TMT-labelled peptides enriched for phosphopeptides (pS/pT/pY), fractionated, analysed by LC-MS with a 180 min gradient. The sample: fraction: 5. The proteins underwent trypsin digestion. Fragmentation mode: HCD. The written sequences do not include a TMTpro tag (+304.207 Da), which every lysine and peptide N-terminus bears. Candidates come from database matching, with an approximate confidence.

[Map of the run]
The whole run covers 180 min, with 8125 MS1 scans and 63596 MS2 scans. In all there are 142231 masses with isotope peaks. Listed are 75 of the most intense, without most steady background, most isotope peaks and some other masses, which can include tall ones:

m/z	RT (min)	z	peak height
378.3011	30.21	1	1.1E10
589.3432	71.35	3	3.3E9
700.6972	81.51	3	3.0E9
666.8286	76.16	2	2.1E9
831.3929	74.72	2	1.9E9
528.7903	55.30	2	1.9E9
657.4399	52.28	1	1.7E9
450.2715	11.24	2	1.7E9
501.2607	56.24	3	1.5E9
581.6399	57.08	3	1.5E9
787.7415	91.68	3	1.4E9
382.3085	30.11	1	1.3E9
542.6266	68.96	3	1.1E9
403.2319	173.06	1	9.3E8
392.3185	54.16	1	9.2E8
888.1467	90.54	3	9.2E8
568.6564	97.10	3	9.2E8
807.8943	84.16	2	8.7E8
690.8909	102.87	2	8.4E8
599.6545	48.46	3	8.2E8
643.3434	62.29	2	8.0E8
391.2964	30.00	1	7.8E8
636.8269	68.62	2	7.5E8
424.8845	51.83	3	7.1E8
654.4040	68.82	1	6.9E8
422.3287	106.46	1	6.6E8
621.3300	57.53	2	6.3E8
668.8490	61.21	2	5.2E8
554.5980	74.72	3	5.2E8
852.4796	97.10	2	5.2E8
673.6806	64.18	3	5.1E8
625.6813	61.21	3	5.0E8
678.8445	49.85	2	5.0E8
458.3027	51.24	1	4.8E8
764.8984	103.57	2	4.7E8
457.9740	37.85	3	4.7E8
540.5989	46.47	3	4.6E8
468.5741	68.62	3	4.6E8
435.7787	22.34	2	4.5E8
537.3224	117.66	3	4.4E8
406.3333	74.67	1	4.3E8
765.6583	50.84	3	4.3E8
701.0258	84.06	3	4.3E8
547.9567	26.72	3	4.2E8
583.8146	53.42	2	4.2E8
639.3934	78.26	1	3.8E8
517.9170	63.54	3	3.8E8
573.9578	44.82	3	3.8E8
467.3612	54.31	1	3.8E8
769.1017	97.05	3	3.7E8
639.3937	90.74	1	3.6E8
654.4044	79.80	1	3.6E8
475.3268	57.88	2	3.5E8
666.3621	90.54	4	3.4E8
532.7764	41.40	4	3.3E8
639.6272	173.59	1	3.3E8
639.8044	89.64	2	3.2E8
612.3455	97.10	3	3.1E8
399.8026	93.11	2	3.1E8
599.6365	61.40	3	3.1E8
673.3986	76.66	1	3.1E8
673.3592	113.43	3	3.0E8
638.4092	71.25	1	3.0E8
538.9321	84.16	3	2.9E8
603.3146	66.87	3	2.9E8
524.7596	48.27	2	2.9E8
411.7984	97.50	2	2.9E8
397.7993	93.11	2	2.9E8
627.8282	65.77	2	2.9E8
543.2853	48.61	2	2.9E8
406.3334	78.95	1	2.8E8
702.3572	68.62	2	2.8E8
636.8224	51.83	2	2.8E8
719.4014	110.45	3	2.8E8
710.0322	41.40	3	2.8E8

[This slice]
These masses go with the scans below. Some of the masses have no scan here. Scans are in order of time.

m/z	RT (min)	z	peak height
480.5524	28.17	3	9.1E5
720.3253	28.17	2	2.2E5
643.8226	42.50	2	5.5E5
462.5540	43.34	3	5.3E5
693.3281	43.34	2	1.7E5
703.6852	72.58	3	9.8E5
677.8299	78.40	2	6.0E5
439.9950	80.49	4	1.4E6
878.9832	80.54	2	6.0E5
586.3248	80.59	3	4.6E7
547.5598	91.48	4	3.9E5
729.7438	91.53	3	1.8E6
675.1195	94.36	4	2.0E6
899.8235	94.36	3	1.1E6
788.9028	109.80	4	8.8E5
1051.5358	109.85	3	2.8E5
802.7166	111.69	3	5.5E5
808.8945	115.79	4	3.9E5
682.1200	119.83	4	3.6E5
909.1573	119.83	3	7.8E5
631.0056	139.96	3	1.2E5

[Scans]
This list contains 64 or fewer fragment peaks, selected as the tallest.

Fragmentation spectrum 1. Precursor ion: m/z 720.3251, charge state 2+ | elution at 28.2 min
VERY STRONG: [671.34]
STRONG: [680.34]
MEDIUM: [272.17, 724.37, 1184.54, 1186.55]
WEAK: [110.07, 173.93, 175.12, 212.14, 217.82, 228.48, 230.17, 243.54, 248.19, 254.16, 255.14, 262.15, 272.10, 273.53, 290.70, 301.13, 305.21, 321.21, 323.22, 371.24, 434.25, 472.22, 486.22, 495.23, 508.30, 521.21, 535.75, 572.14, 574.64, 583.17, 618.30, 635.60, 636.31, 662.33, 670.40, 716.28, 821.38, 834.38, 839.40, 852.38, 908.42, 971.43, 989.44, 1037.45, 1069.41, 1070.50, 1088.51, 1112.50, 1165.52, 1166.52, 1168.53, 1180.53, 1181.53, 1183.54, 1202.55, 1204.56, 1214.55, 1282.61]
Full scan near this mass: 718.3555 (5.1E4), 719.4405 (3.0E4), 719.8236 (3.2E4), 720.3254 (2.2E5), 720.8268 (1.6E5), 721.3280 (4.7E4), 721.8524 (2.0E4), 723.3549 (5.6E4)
Likeliest peptide: ES[Phospho]DSEHVPR
Confidence: confident, 99%
Matched peaks: 110.07 -> H immonium, 175.12 -> y1, 254.16 -> y2-H2O, 255.14 -> y2-NH3, 272.17 -> y2, 305.21 -> whole tag, 371.24 -> y3, 434.25 -> b1, 486.22 -> b6-H3PO4++, 508.30 -> y4, 535.75 -> b7-H3PO4++, 618.30 -> b3-H3PO4, 671.34 -> p-H3PO4++, 716.28 -> b3, 724.37 -> y6, 821.38 -> y7-H2O, 834.38 -> b5-H3PO4, 839.40 -> y7, 908.42 -> y8-H3PO4, 971.43 -> b6-H3PO4, 1069.41 -> b6, 1070.50 -> b7-H3PO4

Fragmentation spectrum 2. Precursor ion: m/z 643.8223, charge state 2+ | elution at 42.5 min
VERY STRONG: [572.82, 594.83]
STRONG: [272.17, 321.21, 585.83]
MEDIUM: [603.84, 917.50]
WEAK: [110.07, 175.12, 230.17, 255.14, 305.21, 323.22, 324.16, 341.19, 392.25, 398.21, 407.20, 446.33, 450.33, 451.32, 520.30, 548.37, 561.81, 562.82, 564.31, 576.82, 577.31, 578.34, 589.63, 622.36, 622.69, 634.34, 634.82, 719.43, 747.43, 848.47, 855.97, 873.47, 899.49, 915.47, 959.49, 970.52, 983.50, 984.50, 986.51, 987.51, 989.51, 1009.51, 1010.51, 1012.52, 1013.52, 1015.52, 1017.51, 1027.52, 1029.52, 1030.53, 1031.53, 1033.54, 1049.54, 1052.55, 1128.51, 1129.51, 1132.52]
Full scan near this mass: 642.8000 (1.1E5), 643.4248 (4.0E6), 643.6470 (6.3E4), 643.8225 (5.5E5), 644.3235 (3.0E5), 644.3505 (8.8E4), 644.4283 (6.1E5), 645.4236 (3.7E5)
Likeliest peptide: SGANLTS[Phospho]PR
Confidence: confident, 99%
Matched peaks: 175.12 -> y1, 255.14 -> y2-NH3, 272.17 -> y2, 305.21 -> whole tag, 341.19 -> y3-H3PO4, 392.25 -> b1, 520.30 -> b3, 594.83 -> p-H3PO4++, 634.34 -> b4, 634.82 -> p-H2O++, 719.43 -> a5, 747.43 -> b5, 848.47 -> b6, 917.50 -> b7-H3PO4

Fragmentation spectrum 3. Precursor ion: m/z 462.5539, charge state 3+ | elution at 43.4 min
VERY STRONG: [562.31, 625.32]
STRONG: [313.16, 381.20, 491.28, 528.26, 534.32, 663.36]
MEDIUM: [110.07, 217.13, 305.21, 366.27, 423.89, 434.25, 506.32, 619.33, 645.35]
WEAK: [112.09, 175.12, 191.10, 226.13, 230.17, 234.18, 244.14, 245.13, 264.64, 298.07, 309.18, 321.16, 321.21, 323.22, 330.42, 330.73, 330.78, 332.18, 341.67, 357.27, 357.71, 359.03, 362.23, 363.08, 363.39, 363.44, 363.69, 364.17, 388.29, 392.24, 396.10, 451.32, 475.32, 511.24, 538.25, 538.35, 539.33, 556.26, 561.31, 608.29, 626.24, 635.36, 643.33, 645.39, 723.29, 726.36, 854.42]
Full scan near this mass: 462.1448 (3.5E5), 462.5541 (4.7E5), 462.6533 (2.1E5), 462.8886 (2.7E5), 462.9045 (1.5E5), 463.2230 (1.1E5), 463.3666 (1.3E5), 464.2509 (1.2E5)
Likeliest peptide: EGATPFHS[Phospho]R
Confidence: confident, 98%
Matched peaks: 110.07 -> H immonium, 112.09 -> R-NH3 immonium, 175.12 -> y1, 191.10 -> y3-H3PO4++, 217.13 -> internal PF-CO, 244.14 -> y2-H3PO4, 245.13 -> internal PF, 264.64 -> y4-H3PO4++, 305.21 -> whole tag, 313.16 -> y5-H3PO4++, 363.69 -> y6-H3PO4++, 381.20 -> y3-H3PO4, 434.25 -> b1, 491.28 -> b2, 528.26 -> y4-H3PO4, 534.32 -> a3, 562.31 -> b3, 625.32 -> y5-H3PO4, 626.24 -> y4, 635.36 -> a4, 645.35 -> b4-H2O, 663.36 -> b4, 723.29 -> y5, 726.36 -> y6-H3PO4, 854.42 -> y8-H3PO4

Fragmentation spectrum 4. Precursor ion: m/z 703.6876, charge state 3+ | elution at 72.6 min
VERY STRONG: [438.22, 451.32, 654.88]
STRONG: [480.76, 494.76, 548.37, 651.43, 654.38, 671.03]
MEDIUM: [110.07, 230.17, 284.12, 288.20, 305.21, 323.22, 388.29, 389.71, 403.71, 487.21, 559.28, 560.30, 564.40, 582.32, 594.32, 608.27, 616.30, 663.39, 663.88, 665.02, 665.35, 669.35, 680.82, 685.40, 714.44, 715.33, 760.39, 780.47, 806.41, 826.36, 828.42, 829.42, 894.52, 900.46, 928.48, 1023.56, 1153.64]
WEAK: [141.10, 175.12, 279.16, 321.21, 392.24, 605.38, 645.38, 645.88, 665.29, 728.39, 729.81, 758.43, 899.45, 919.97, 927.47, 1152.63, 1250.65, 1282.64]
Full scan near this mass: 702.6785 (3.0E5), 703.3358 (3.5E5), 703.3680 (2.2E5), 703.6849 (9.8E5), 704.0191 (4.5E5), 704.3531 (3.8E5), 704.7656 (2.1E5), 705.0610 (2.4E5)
Likeliest peptide: YNSHS[Phospho]LENESIK
Confidence: confident, 99%
Matched peaks: 110.07 -> H immonium, 305.21 -> whole tag, 403.71 -> b4++, 438.22 -> b5-H3PO4++, 451.32 -> y1, 487.21 -> b5++, 494.76 -> b6-H3PO4++, 559.28 -> b7-H3PO4++, 564.40 -> y2, 582.32 -> b2, 608.27 -> b7++, 616.30 -> b8-H3PO4++, 651.43 -> y3, 665.29 -> b8++, 669.35 -> b3, 671.03 -> p-H3PO4+++, 680.82 -> b9-H3PO4++, 729.81 -> b9++, 780.47 -> y4, 806.41 -> b4, 894.52 -> y5, 1023.56 -> y6

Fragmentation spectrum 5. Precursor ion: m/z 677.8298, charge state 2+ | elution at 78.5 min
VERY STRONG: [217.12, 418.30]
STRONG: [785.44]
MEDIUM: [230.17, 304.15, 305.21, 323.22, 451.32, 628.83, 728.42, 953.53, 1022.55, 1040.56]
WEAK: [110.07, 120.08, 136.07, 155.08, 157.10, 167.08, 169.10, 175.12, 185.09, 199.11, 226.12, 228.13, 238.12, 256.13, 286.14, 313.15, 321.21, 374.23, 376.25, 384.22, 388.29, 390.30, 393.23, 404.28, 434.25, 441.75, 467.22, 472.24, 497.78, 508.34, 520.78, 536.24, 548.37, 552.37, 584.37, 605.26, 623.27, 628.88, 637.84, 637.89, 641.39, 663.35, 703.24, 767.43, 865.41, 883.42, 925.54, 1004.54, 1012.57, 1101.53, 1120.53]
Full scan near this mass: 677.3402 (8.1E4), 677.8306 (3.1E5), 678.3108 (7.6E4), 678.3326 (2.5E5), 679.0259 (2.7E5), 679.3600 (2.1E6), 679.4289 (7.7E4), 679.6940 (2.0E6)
Likeliest peptide: LPS[Phospho]GSGPASPT
Confidence: tentative, 60%
Alternative assignments: LPSGS[Phospho]GPASPT (doubtful, 35%)
Matched peaks (best match): 155.08 -> internal GP, 157.10 -> internal SP-CO, 167.08 -> internal SP-H2O, 169.10 -> internal PA, 185.09 -> internal SP, 199.11 -> y2-H2O, 217.12 -> y2, 226.12 -> internal GPA, 238.12 -> internal PAS-H2O, 256.13 -> internal PAS, 286.14 -> y3-H2O, 304.15 -> y3, 305.21 -> whole tag, 313.15 -> internal SGPA, 390.30 -> a1, 418.30 -> b1, 472.24 -> y5, 584.37 -> b3-H3PO4, 641.39 -> b4-H3PO4, 728.42 -> b5-H3PO4, 785.44 -> b6-H3PO4, 865.41 -> b6-H2O, 883.42 -> b6, 953.53 -> b8-H3PO4, 1040.56 -> b9-H3PO4, 1120.53 -> b9-H2O

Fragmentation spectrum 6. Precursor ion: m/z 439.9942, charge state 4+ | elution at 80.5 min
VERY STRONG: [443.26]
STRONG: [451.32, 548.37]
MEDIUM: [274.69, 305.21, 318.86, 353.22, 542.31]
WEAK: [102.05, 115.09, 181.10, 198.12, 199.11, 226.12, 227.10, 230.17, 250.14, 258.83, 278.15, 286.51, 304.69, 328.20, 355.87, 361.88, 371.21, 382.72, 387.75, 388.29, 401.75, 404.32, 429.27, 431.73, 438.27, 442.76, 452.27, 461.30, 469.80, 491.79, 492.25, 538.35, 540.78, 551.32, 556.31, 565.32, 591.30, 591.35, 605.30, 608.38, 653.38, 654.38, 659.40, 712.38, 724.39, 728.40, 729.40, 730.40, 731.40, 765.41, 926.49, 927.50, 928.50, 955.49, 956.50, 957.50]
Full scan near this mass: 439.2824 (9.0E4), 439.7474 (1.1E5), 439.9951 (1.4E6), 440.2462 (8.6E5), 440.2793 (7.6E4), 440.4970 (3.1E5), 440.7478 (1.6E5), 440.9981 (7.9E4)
Likeliest peptide: FRPPT[Phospho]PEPK
Confidence: confident, 99%
Matched peaks: 102.05 -> E immonium, 199.11 -> internal PE-CO, 227.10 -> internal PE, 274.69 -> y2++, 304.69 -> b2++, 305.21 -> whole tag, 353.22 -> b3++, 401.75 -> b4++, 443.26 -> b5-H3PO4++, 451.32 -> y1, 491.79 -> b6-H3PO4++, 492.25 -> b5++, 540.78 -> b6++, 548.37 -> y2, 556.31 -> b7-H3PO4++, 591.35 -> b2-NH3, 605.30 -> b7++, 608.38 -> b2, 659.40 -> y3-H2O

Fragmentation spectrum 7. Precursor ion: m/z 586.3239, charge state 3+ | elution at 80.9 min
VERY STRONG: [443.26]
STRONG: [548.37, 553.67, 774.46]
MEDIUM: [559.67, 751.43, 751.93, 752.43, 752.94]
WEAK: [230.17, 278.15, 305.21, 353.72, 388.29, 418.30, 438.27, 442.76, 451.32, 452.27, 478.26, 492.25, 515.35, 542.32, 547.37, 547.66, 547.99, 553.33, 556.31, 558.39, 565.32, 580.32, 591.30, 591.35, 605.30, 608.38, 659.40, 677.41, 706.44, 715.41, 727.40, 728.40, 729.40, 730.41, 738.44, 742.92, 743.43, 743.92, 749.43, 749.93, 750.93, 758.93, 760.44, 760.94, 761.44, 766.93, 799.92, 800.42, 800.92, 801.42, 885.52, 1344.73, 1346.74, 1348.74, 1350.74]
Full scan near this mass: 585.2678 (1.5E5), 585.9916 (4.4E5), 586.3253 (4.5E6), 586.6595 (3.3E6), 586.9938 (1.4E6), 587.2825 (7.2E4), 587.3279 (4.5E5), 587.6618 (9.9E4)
Same neutral mass as scan 6, at another charge and at about the same time. Shared peaks include scan 6's b2, b5++, b7++, y1 and y2.
Likeliest peptide: FRPPT[Phospho]PEPK
Confidence: confident, 98%
Matched peaks: 305.21 -> whole tag, 443.26 -> b5-H3PO4++, 451.32 -> y1, 492.25 -> b5++, 548.37 -> y2, 553.67 -> p-H3PO4+++, 556.31 -> b7-H3PO4++, 580.32 -> p-H2O+++, 591.35 -> b2-NH3, 605.30 -> b7++, 608.38 -> b2, 659.40 -> y3-H2O, 677.41 -> y3, 774.46 -> y4, 885.52 -> b5-H3PO4

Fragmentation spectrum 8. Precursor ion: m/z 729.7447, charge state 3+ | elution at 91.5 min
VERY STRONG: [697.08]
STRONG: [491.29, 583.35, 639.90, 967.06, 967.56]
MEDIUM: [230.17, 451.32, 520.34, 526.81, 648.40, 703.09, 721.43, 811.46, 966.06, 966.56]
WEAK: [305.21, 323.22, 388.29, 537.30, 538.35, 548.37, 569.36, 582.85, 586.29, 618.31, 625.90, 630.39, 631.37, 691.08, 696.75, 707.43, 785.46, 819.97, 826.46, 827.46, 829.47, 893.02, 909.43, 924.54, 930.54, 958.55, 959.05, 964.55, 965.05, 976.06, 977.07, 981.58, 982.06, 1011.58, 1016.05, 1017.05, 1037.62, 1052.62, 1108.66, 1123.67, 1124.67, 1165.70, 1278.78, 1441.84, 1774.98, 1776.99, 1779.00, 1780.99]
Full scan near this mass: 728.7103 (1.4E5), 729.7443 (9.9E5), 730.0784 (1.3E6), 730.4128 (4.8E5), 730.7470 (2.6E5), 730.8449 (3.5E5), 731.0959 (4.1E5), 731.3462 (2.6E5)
Likeliest peptide: KEDALLYQS[Phospho]K
Confidence: confident, 99%
Matched peaks: 305.21 -> whole tag, 451.32 -> y1, 491.29 -> b3++, 520.34 -> y2-H3PO4, 526.81 -> b4++, 583.35 -> b5++, 618.31 -> y2, 639.90 -> b6++, 648.40 -> y3-H3PO4, 697.08 -> p-H3PO4+++, 721.43 -> b7++, 785.46 -> b8++, 811.46 -> y4-H3PO4, 819.97 -> b9-H3PO4++, 909.43 -> y4, 924.54 -> y5-H3PO4, 964.55 -> b3-NH3, 981.58 -> b3, 1037.62 -> y6-H3PO4, 1052.62 -> b4, 1108.66 -> y7-H3PO4, 1165.70 -> b5, 1278.78 -> b6, 1441.84 -> b7

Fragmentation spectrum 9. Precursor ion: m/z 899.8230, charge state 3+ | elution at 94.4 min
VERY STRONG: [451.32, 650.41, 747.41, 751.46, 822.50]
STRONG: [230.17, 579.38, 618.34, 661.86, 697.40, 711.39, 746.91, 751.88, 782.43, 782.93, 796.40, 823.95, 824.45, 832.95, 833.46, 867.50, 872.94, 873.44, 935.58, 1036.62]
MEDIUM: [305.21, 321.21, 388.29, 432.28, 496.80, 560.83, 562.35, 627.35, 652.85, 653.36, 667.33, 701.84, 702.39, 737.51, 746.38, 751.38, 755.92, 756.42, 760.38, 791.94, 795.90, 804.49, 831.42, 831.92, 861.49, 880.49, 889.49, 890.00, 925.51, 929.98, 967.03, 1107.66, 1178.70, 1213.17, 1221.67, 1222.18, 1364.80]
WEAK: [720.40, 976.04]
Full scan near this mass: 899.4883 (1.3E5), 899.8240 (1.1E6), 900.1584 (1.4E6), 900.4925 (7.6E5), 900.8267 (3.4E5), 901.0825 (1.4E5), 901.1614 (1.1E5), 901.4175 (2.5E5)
Likeliest peptide: KGS[Phospho]EQDSVAATLATAQK
Confidence: confident, 98%
Matched peaks: 305.21 -> whole tag, 432.28 -> b3-H3PO4++, 451.32 -> y1, 496.80 -> b4-H3PO4++, 560.83 -> b5-H3PO4++, 562.35 -> y2-NH3, 579.38 -> y2, 618.34 -> b6-H3PO4++, 650.41 -> y3, 661.86 -> b7-H3PO4++, 667.33 -> b6++, 701.84 -> b7-H2O++, 711.39 -> b8-H3PO4++, 737.51 -> b1, 746.91 -> b9-H3PO4++, 747.41 -> b9-H3PO4++ isotope, 751.38 -> b8-H2O++, 751.46 -> y4, 751.88 -> b8-H2O++ isotope, 760.38 -> b8++, 782.43 -> b10-H3PO4++, 782.93 -> b10-H3PO4++ isotope, 795.90 -> b9++, 796.40 -> b9++ isotope, 804.49 -> y5-H2O, 822.50 -> y5, 831.42 -> b10++, 831.92 -> b10++ isotope, 832.95 -> b11-H3PO4++, 833.46 -> b11-H3PO4++ isotope, 872.94 -> b11-H2O++, 873.44 -> b11-H2O++ isotope, 889.49 -> b12-H3PO4++, 890.00 -> b12-H3PO4++ isotope, 935.58 -> y6, 1036.62 -> y7, 1107.66 -> y8, 1178.70 -> y9, 1364.80 -> y11

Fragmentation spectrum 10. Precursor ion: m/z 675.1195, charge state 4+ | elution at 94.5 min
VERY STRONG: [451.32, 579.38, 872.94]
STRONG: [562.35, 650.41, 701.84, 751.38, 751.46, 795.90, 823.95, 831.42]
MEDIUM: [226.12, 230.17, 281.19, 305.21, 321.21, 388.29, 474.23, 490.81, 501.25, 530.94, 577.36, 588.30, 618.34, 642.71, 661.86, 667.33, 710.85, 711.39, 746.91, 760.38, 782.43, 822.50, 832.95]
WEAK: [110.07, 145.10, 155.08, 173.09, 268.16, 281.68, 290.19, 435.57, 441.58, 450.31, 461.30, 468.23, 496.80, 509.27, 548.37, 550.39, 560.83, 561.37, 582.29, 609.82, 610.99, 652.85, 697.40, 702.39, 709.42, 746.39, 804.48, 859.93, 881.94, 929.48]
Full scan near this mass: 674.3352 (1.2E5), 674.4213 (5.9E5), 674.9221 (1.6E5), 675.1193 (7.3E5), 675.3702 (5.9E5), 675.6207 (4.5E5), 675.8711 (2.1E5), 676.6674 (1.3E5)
Same neutral mass as scan 9, at another charge and at about the same time. The peaks in common include scan 9's b8++, b9++, b10++, y1, y2, y3, y4 and y5.
Likeliest peptide: KGS[Phospho]EQDSVAATLATAQK
Confidence: fairly confident, 95%
Matched peaks: 145.10 -> internal AT-CO, 155.08 -> internal AT-H2O, 173.09 -> internal AT, 281.68 -> y2-NH3++, 290.19 -> y2++, 305.21 -> whole tag, 451.32 -> y1, 496.80 -> b4-H3PO4++, 560.83 -> b5-H3PO4++, 561.37 -> y2-H2O, 562.35 -> y2-NH3, 579.38 -> y2, 609.82 -> b5++, 618.34 -> b6-H3PO4++, 650.41 -> y3, 661.86 -> b7-H3PO4++, 667.33 -> b6++, 701.84 -> b7-H2O++, 710.85 -> b7++, 711.39 -> b8-H3PO4++, 746.91 -> b9-H3PO4++, 751.38 -> b8-H2O++, 751.46 -> y4, 760.38 -> b8++, 782.43 -> b10-H3PO4++, 795.90 -> b9++, 804.48 -> y5-H2O, 822.50 -> y5, 831.42 -> b10++, 832.95 -> b11-H3PO4++, 872.94 -> b11-H2O++, 881.94 -> b11++, 929.48 -> b12-H2O++

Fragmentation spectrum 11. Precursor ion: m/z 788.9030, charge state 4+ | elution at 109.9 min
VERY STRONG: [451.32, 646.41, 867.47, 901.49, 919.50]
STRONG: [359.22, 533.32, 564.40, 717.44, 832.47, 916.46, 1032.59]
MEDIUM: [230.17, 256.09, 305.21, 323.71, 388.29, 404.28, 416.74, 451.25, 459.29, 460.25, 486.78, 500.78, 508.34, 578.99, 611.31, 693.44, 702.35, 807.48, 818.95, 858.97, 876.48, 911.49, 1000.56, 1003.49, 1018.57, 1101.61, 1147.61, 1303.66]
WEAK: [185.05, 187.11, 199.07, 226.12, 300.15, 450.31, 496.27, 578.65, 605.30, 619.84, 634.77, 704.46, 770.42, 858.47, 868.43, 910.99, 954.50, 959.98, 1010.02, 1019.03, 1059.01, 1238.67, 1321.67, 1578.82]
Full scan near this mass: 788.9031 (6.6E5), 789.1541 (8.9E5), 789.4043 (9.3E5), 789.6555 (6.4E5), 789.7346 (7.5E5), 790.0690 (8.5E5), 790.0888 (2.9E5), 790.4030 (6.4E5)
Likeliest peptide: VELADSVESSPPSITHS[Phospho]PQNELK
Confidence: confident, 98%
Matched peaks: 187.11 -> internal SV, 226.12 -> internal PQ, 300.15 -> internal LAD, 305.21 -> whole tag, 404.28 -> b1, 451.32 -> y1, 496.27 -> internal PPSIT, 533.32 -> b2, 564.40 -> y2, 611.31 -> y13+++, 619.84 -> y8-H3PO4++, 646.41 -> b3, 693.44 -> y3, 717.44 -> b4, 770.42 -> y11-H3PO4++, 807.48 -> y4, 818.95 -> y12-H3PO4++, 832.47 -> b5, 867.47 -> y13-H3PO4++, 901.49 -> b6-H2O, 910.99 -> y14-H3PO4++, 911.49 -> y14-H3PO4++ isotope, 916.46 -> y13++, 919.50 -> b6, 954.50 -> y15-H3PO4++, 959.98 -> y14++, 1000.56 -> b7-H2O, 1003.49 -> y15++, 1018.57 -> b7, 1019.03 -> y16-H3PO4++, 1032.59 -> y6, 1059.01 -> y16-H2O++, 1101.61 -> y7-H3PO4, 1147.61 -> b8, 1238.67 -> y8-H3PO4, 1303.66 -> b10-H2O, 1321.67 -> b10

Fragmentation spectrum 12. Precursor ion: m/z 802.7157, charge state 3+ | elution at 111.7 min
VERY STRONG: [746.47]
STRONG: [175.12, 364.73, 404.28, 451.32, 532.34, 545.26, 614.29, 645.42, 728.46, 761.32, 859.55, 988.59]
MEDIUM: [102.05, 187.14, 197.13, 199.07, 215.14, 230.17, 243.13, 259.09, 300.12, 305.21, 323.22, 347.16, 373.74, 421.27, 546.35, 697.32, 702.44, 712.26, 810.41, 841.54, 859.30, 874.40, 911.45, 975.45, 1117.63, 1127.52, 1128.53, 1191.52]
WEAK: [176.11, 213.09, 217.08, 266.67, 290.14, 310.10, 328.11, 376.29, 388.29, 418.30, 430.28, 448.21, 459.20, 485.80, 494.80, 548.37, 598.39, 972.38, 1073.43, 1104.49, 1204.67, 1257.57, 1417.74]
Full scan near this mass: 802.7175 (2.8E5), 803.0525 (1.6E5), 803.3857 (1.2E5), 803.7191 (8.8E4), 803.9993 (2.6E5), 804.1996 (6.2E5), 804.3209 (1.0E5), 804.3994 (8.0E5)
Likeliest peptide: VQLTLEESETLM[Oxidation]S[Phospho]PTGDR
Confidence: confident, 99%
Matched peaks: 102.05 -> E immonium, 175.12 -> y1, 187.14 -> internal LT-CO, 197.13 -> internal LT-H2O, 199.07 -> internal ES-H2O, 215.14 -> internal LT, 217.08 -> internal ES, 243.13 -> internal LE, 259.09 -> internal EE, 290.14 -> y2, 305.21 -> whole tag, 347.16 -> y3, 376.29 -> a1, 404.28 -> b1, 448.21 -> y4, 532.34 -> b2, 545.26 -> y5, 614.29 -> y6-H3PO4, 645.42 -> b3, 712.26 -> y6, 728.46 -> b4-H2O, 746.47 -> b4, 761.32 -> y7-H3PO4, 841.54 -> b5-H2O, 859.30 -> y7, 859.55 -> b5, 874.40 -> y8-H3PO4, 972.38 -> y8, 975.45 -> y9-H3PO4, 988.59 -> b6, 1073.43 -> y9, 1104.49 -> y10-H3PO4, 1117.63 -> b7, 1191.52 -> y11-H3PO4, 1204.67 -> b8

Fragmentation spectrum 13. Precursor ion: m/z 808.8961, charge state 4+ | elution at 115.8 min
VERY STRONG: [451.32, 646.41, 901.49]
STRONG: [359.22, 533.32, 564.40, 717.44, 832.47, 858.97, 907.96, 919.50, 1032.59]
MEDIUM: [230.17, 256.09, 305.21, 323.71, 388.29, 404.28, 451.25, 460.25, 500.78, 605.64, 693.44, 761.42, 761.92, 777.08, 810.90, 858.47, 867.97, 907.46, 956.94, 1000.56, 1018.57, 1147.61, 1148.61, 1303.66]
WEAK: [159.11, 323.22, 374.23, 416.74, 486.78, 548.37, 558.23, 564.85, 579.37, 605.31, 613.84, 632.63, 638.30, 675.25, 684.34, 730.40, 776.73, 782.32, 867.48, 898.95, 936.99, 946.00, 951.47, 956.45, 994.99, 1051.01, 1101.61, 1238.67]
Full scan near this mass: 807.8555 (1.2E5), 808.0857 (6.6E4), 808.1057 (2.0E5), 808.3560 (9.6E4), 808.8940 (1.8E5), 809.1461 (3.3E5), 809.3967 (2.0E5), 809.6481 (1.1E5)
Likeliest peptide: VELADSVESSPPS[Phospho]ITHS[Phospho]PQNELK
Confidence: tentative, 40%
Alternative assignments: VELADSVESS[Phospho]PPSITHS[Phospho]PQNELK (doubtful, 25%); VELADSVESSPPSIT[Phospho]HS[Phospho]PQNELK (doubtful, 25%); VELADSVES[Phospho]SPPSITHS[Phospho]PQNELK (doubtful, 5%)
Matched peaks (best match): 305.21 -> whole tag, 404.28 -> b1, 451.32 -> y1, 533.32 -> b2, 564.40 -> y2, 646.41 -> b3, 693.44 -> y3, 717.44 -> b4, 832.47 -> b5, 901.49 -> b6-H2O, 907.46 -> y13-H3PO4++, 907.96 -> y13-H3PO4++ isotope, 919.50 -> b6, 956.45 -> y13++, 956.94 -> y13++ isotope, 1000.56 -> b7-H2O, 1018.57 -> b7, 1032.59 -> y6, 1101.61 -> y7-H3PO4, 1147.61 -> b8, 1148.61 -> b8 isotope, 1238.67 -> y8-H3PO4, 1303.66 -> b10-H2O

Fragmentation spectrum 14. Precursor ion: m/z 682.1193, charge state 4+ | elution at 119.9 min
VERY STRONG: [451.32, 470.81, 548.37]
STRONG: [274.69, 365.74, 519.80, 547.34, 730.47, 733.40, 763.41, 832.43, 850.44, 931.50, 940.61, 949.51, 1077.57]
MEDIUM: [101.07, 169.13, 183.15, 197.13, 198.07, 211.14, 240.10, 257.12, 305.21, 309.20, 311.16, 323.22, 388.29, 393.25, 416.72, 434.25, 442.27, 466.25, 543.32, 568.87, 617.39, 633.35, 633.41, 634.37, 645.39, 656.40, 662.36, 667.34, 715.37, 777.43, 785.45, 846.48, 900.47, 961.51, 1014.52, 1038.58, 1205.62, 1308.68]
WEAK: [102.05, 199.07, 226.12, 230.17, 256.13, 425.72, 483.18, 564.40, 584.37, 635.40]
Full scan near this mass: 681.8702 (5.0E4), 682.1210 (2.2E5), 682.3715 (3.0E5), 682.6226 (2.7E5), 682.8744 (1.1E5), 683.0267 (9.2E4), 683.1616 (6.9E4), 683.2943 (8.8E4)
Likeliest peptide: ELSESVQQQSAPVPLIS[Phospho]PK
Confidence: confident, 99%
Matched peaks: 101.07 -> Q immonium, 102.05 -> E immonium, 169.13 -> internal PV-CO, 183.15 -> internal PL-CO, 197.13 -> internal PV, 211.14 -> internal PL, 256.13 -> internal SAP, 257.12 -> internal QQ, 274.69 -> y2++, 305.21 -> whole tag, 309.20 -> y3-H3PO4++, 365.74 -> y4-H3PO4++, 434.25 -> b1, 451.32 -> y1, 470.81 -> y6-H3PO4++, 519.80 -> y6++, 547.34 -> b2, 548.37 -> y2, 568.87 -> y8-H3PO4++, 617.39 -> y3-H3PO4, 634.37 -> b3, 715.37 -> y3, 730.47 -> y4-H3PO4, 763.41 -> b4, 832.43 -> b5-H2O, 850.44 -> b5, 931.50 -> b6-H2O, 940.61 -> y6-H3PO4, 949.51 -> b6, 1038.58 -> y6, 1077.57 -> b7, 1205.62 -> b8

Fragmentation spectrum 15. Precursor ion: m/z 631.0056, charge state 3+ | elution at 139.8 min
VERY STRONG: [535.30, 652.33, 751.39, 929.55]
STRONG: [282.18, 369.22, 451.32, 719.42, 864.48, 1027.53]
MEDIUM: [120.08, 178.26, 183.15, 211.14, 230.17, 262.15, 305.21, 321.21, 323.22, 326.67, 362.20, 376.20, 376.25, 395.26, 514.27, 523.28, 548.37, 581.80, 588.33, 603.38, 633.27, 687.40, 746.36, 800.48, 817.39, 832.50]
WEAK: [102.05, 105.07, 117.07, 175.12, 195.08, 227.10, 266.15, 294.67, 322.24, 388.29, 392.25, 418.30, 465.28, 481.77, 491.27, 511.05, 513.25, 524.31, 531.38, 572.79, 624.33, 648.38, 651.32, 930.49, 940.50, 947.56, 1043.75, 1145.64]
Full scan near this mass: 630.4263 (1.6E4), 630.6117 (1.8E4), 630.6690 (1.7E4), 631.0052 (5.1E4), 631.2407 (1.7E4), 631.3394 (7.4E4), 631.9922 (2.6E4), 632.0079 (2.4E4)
Likeliest peptide: AM[Oxidation]EVLPLALPS[Phospho]PPR
Confidence: confident, 99%
Matched peaks: 102.05 -> E immonium, 175.12 -> y1, 183.15 -> internal LP-CO, 211.14 -> internal LP, 282.18 -> internal PLA, 305.21 -> whole tag, 369.22 -> y3, 376.25 -> b1, 395.26 -> internal LPLA, 465.28 -> y9-H3PO4++, 514.27 -> y9++, 523.28 -> b2, 535.30 -> y5-H3PO4, 588.33 -> b3-CH4SO, 624.33 -> a3, 633.27 -> y5, 648.38 -> y6-H3PO4, 652.33 -> b3, 687.40 -> b4-CH4SO, 719.42 -> y7-H3PO4, 746.36 -> y6, 751.39 -> b4, 800.48 -> b5-CH4SO, 817.39 -> y7, 832.50 -> y8-H3PO4, 864.48 -> b5, 929.55 -> y9-H3PO4, 1027.53 -> y9, 1145.64 -> b8

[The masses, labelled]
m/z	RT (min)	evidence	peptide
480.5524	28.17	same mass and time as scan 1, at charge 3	ES[Phospho]DSEHVPR
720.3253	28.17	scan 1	ES[Phospho]DSEHVPR
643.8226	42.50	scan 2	SGANLTS[Phospho]PR
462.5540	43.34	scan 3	EGATPFHS[Phospho]R
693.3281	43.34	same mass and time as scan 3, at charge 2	EGATPFHS[Phospho]R
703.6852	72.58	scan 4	YNSHS[Phospho]LENESIK
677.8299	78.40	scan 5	LPS[Phospho]GSGPASPT (site uncertain)
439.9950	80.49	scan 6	FRPPT[Phospho]PEPK
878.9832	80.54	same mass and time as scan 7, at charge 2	FRPPT[Phospho]PEPK
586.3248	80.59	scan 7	FRPPT[Phospho]PEPK
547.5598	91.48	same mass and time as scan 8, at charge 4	KEDALLYQS[Phospho]K
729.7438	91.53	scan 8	KEDALLYQS[Phospho]K
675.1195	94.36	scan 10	KGS[Phospho]EQDSVAATLATAQK
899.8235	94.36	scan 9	KGS[Phospho]EQDSVAATLATAQK
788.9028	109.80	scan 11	VELADSVESSPPSITHS[Phospho]PQNELK
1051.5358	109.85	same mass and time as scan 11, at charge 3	VELADSVESSPPSITHS[Phospho]PQNELK
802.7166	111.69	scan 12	VQLTLEESETLM[Oxidation]S[Phospho]PTGDR
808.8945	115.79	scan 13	VELADSVESSPPS[Phospho]ITHS[Phospho]PQNELK (site uncertain)
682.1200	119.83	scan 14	ELSESVQQQSAPVPLIS[Phospho]PK
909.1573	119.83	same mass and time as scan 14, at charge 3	ELSESVQQQSAPVPLIS[Phospho]PK
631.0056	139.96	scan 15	AM[Oxidation]EVLPLALPS[Phospho]PPR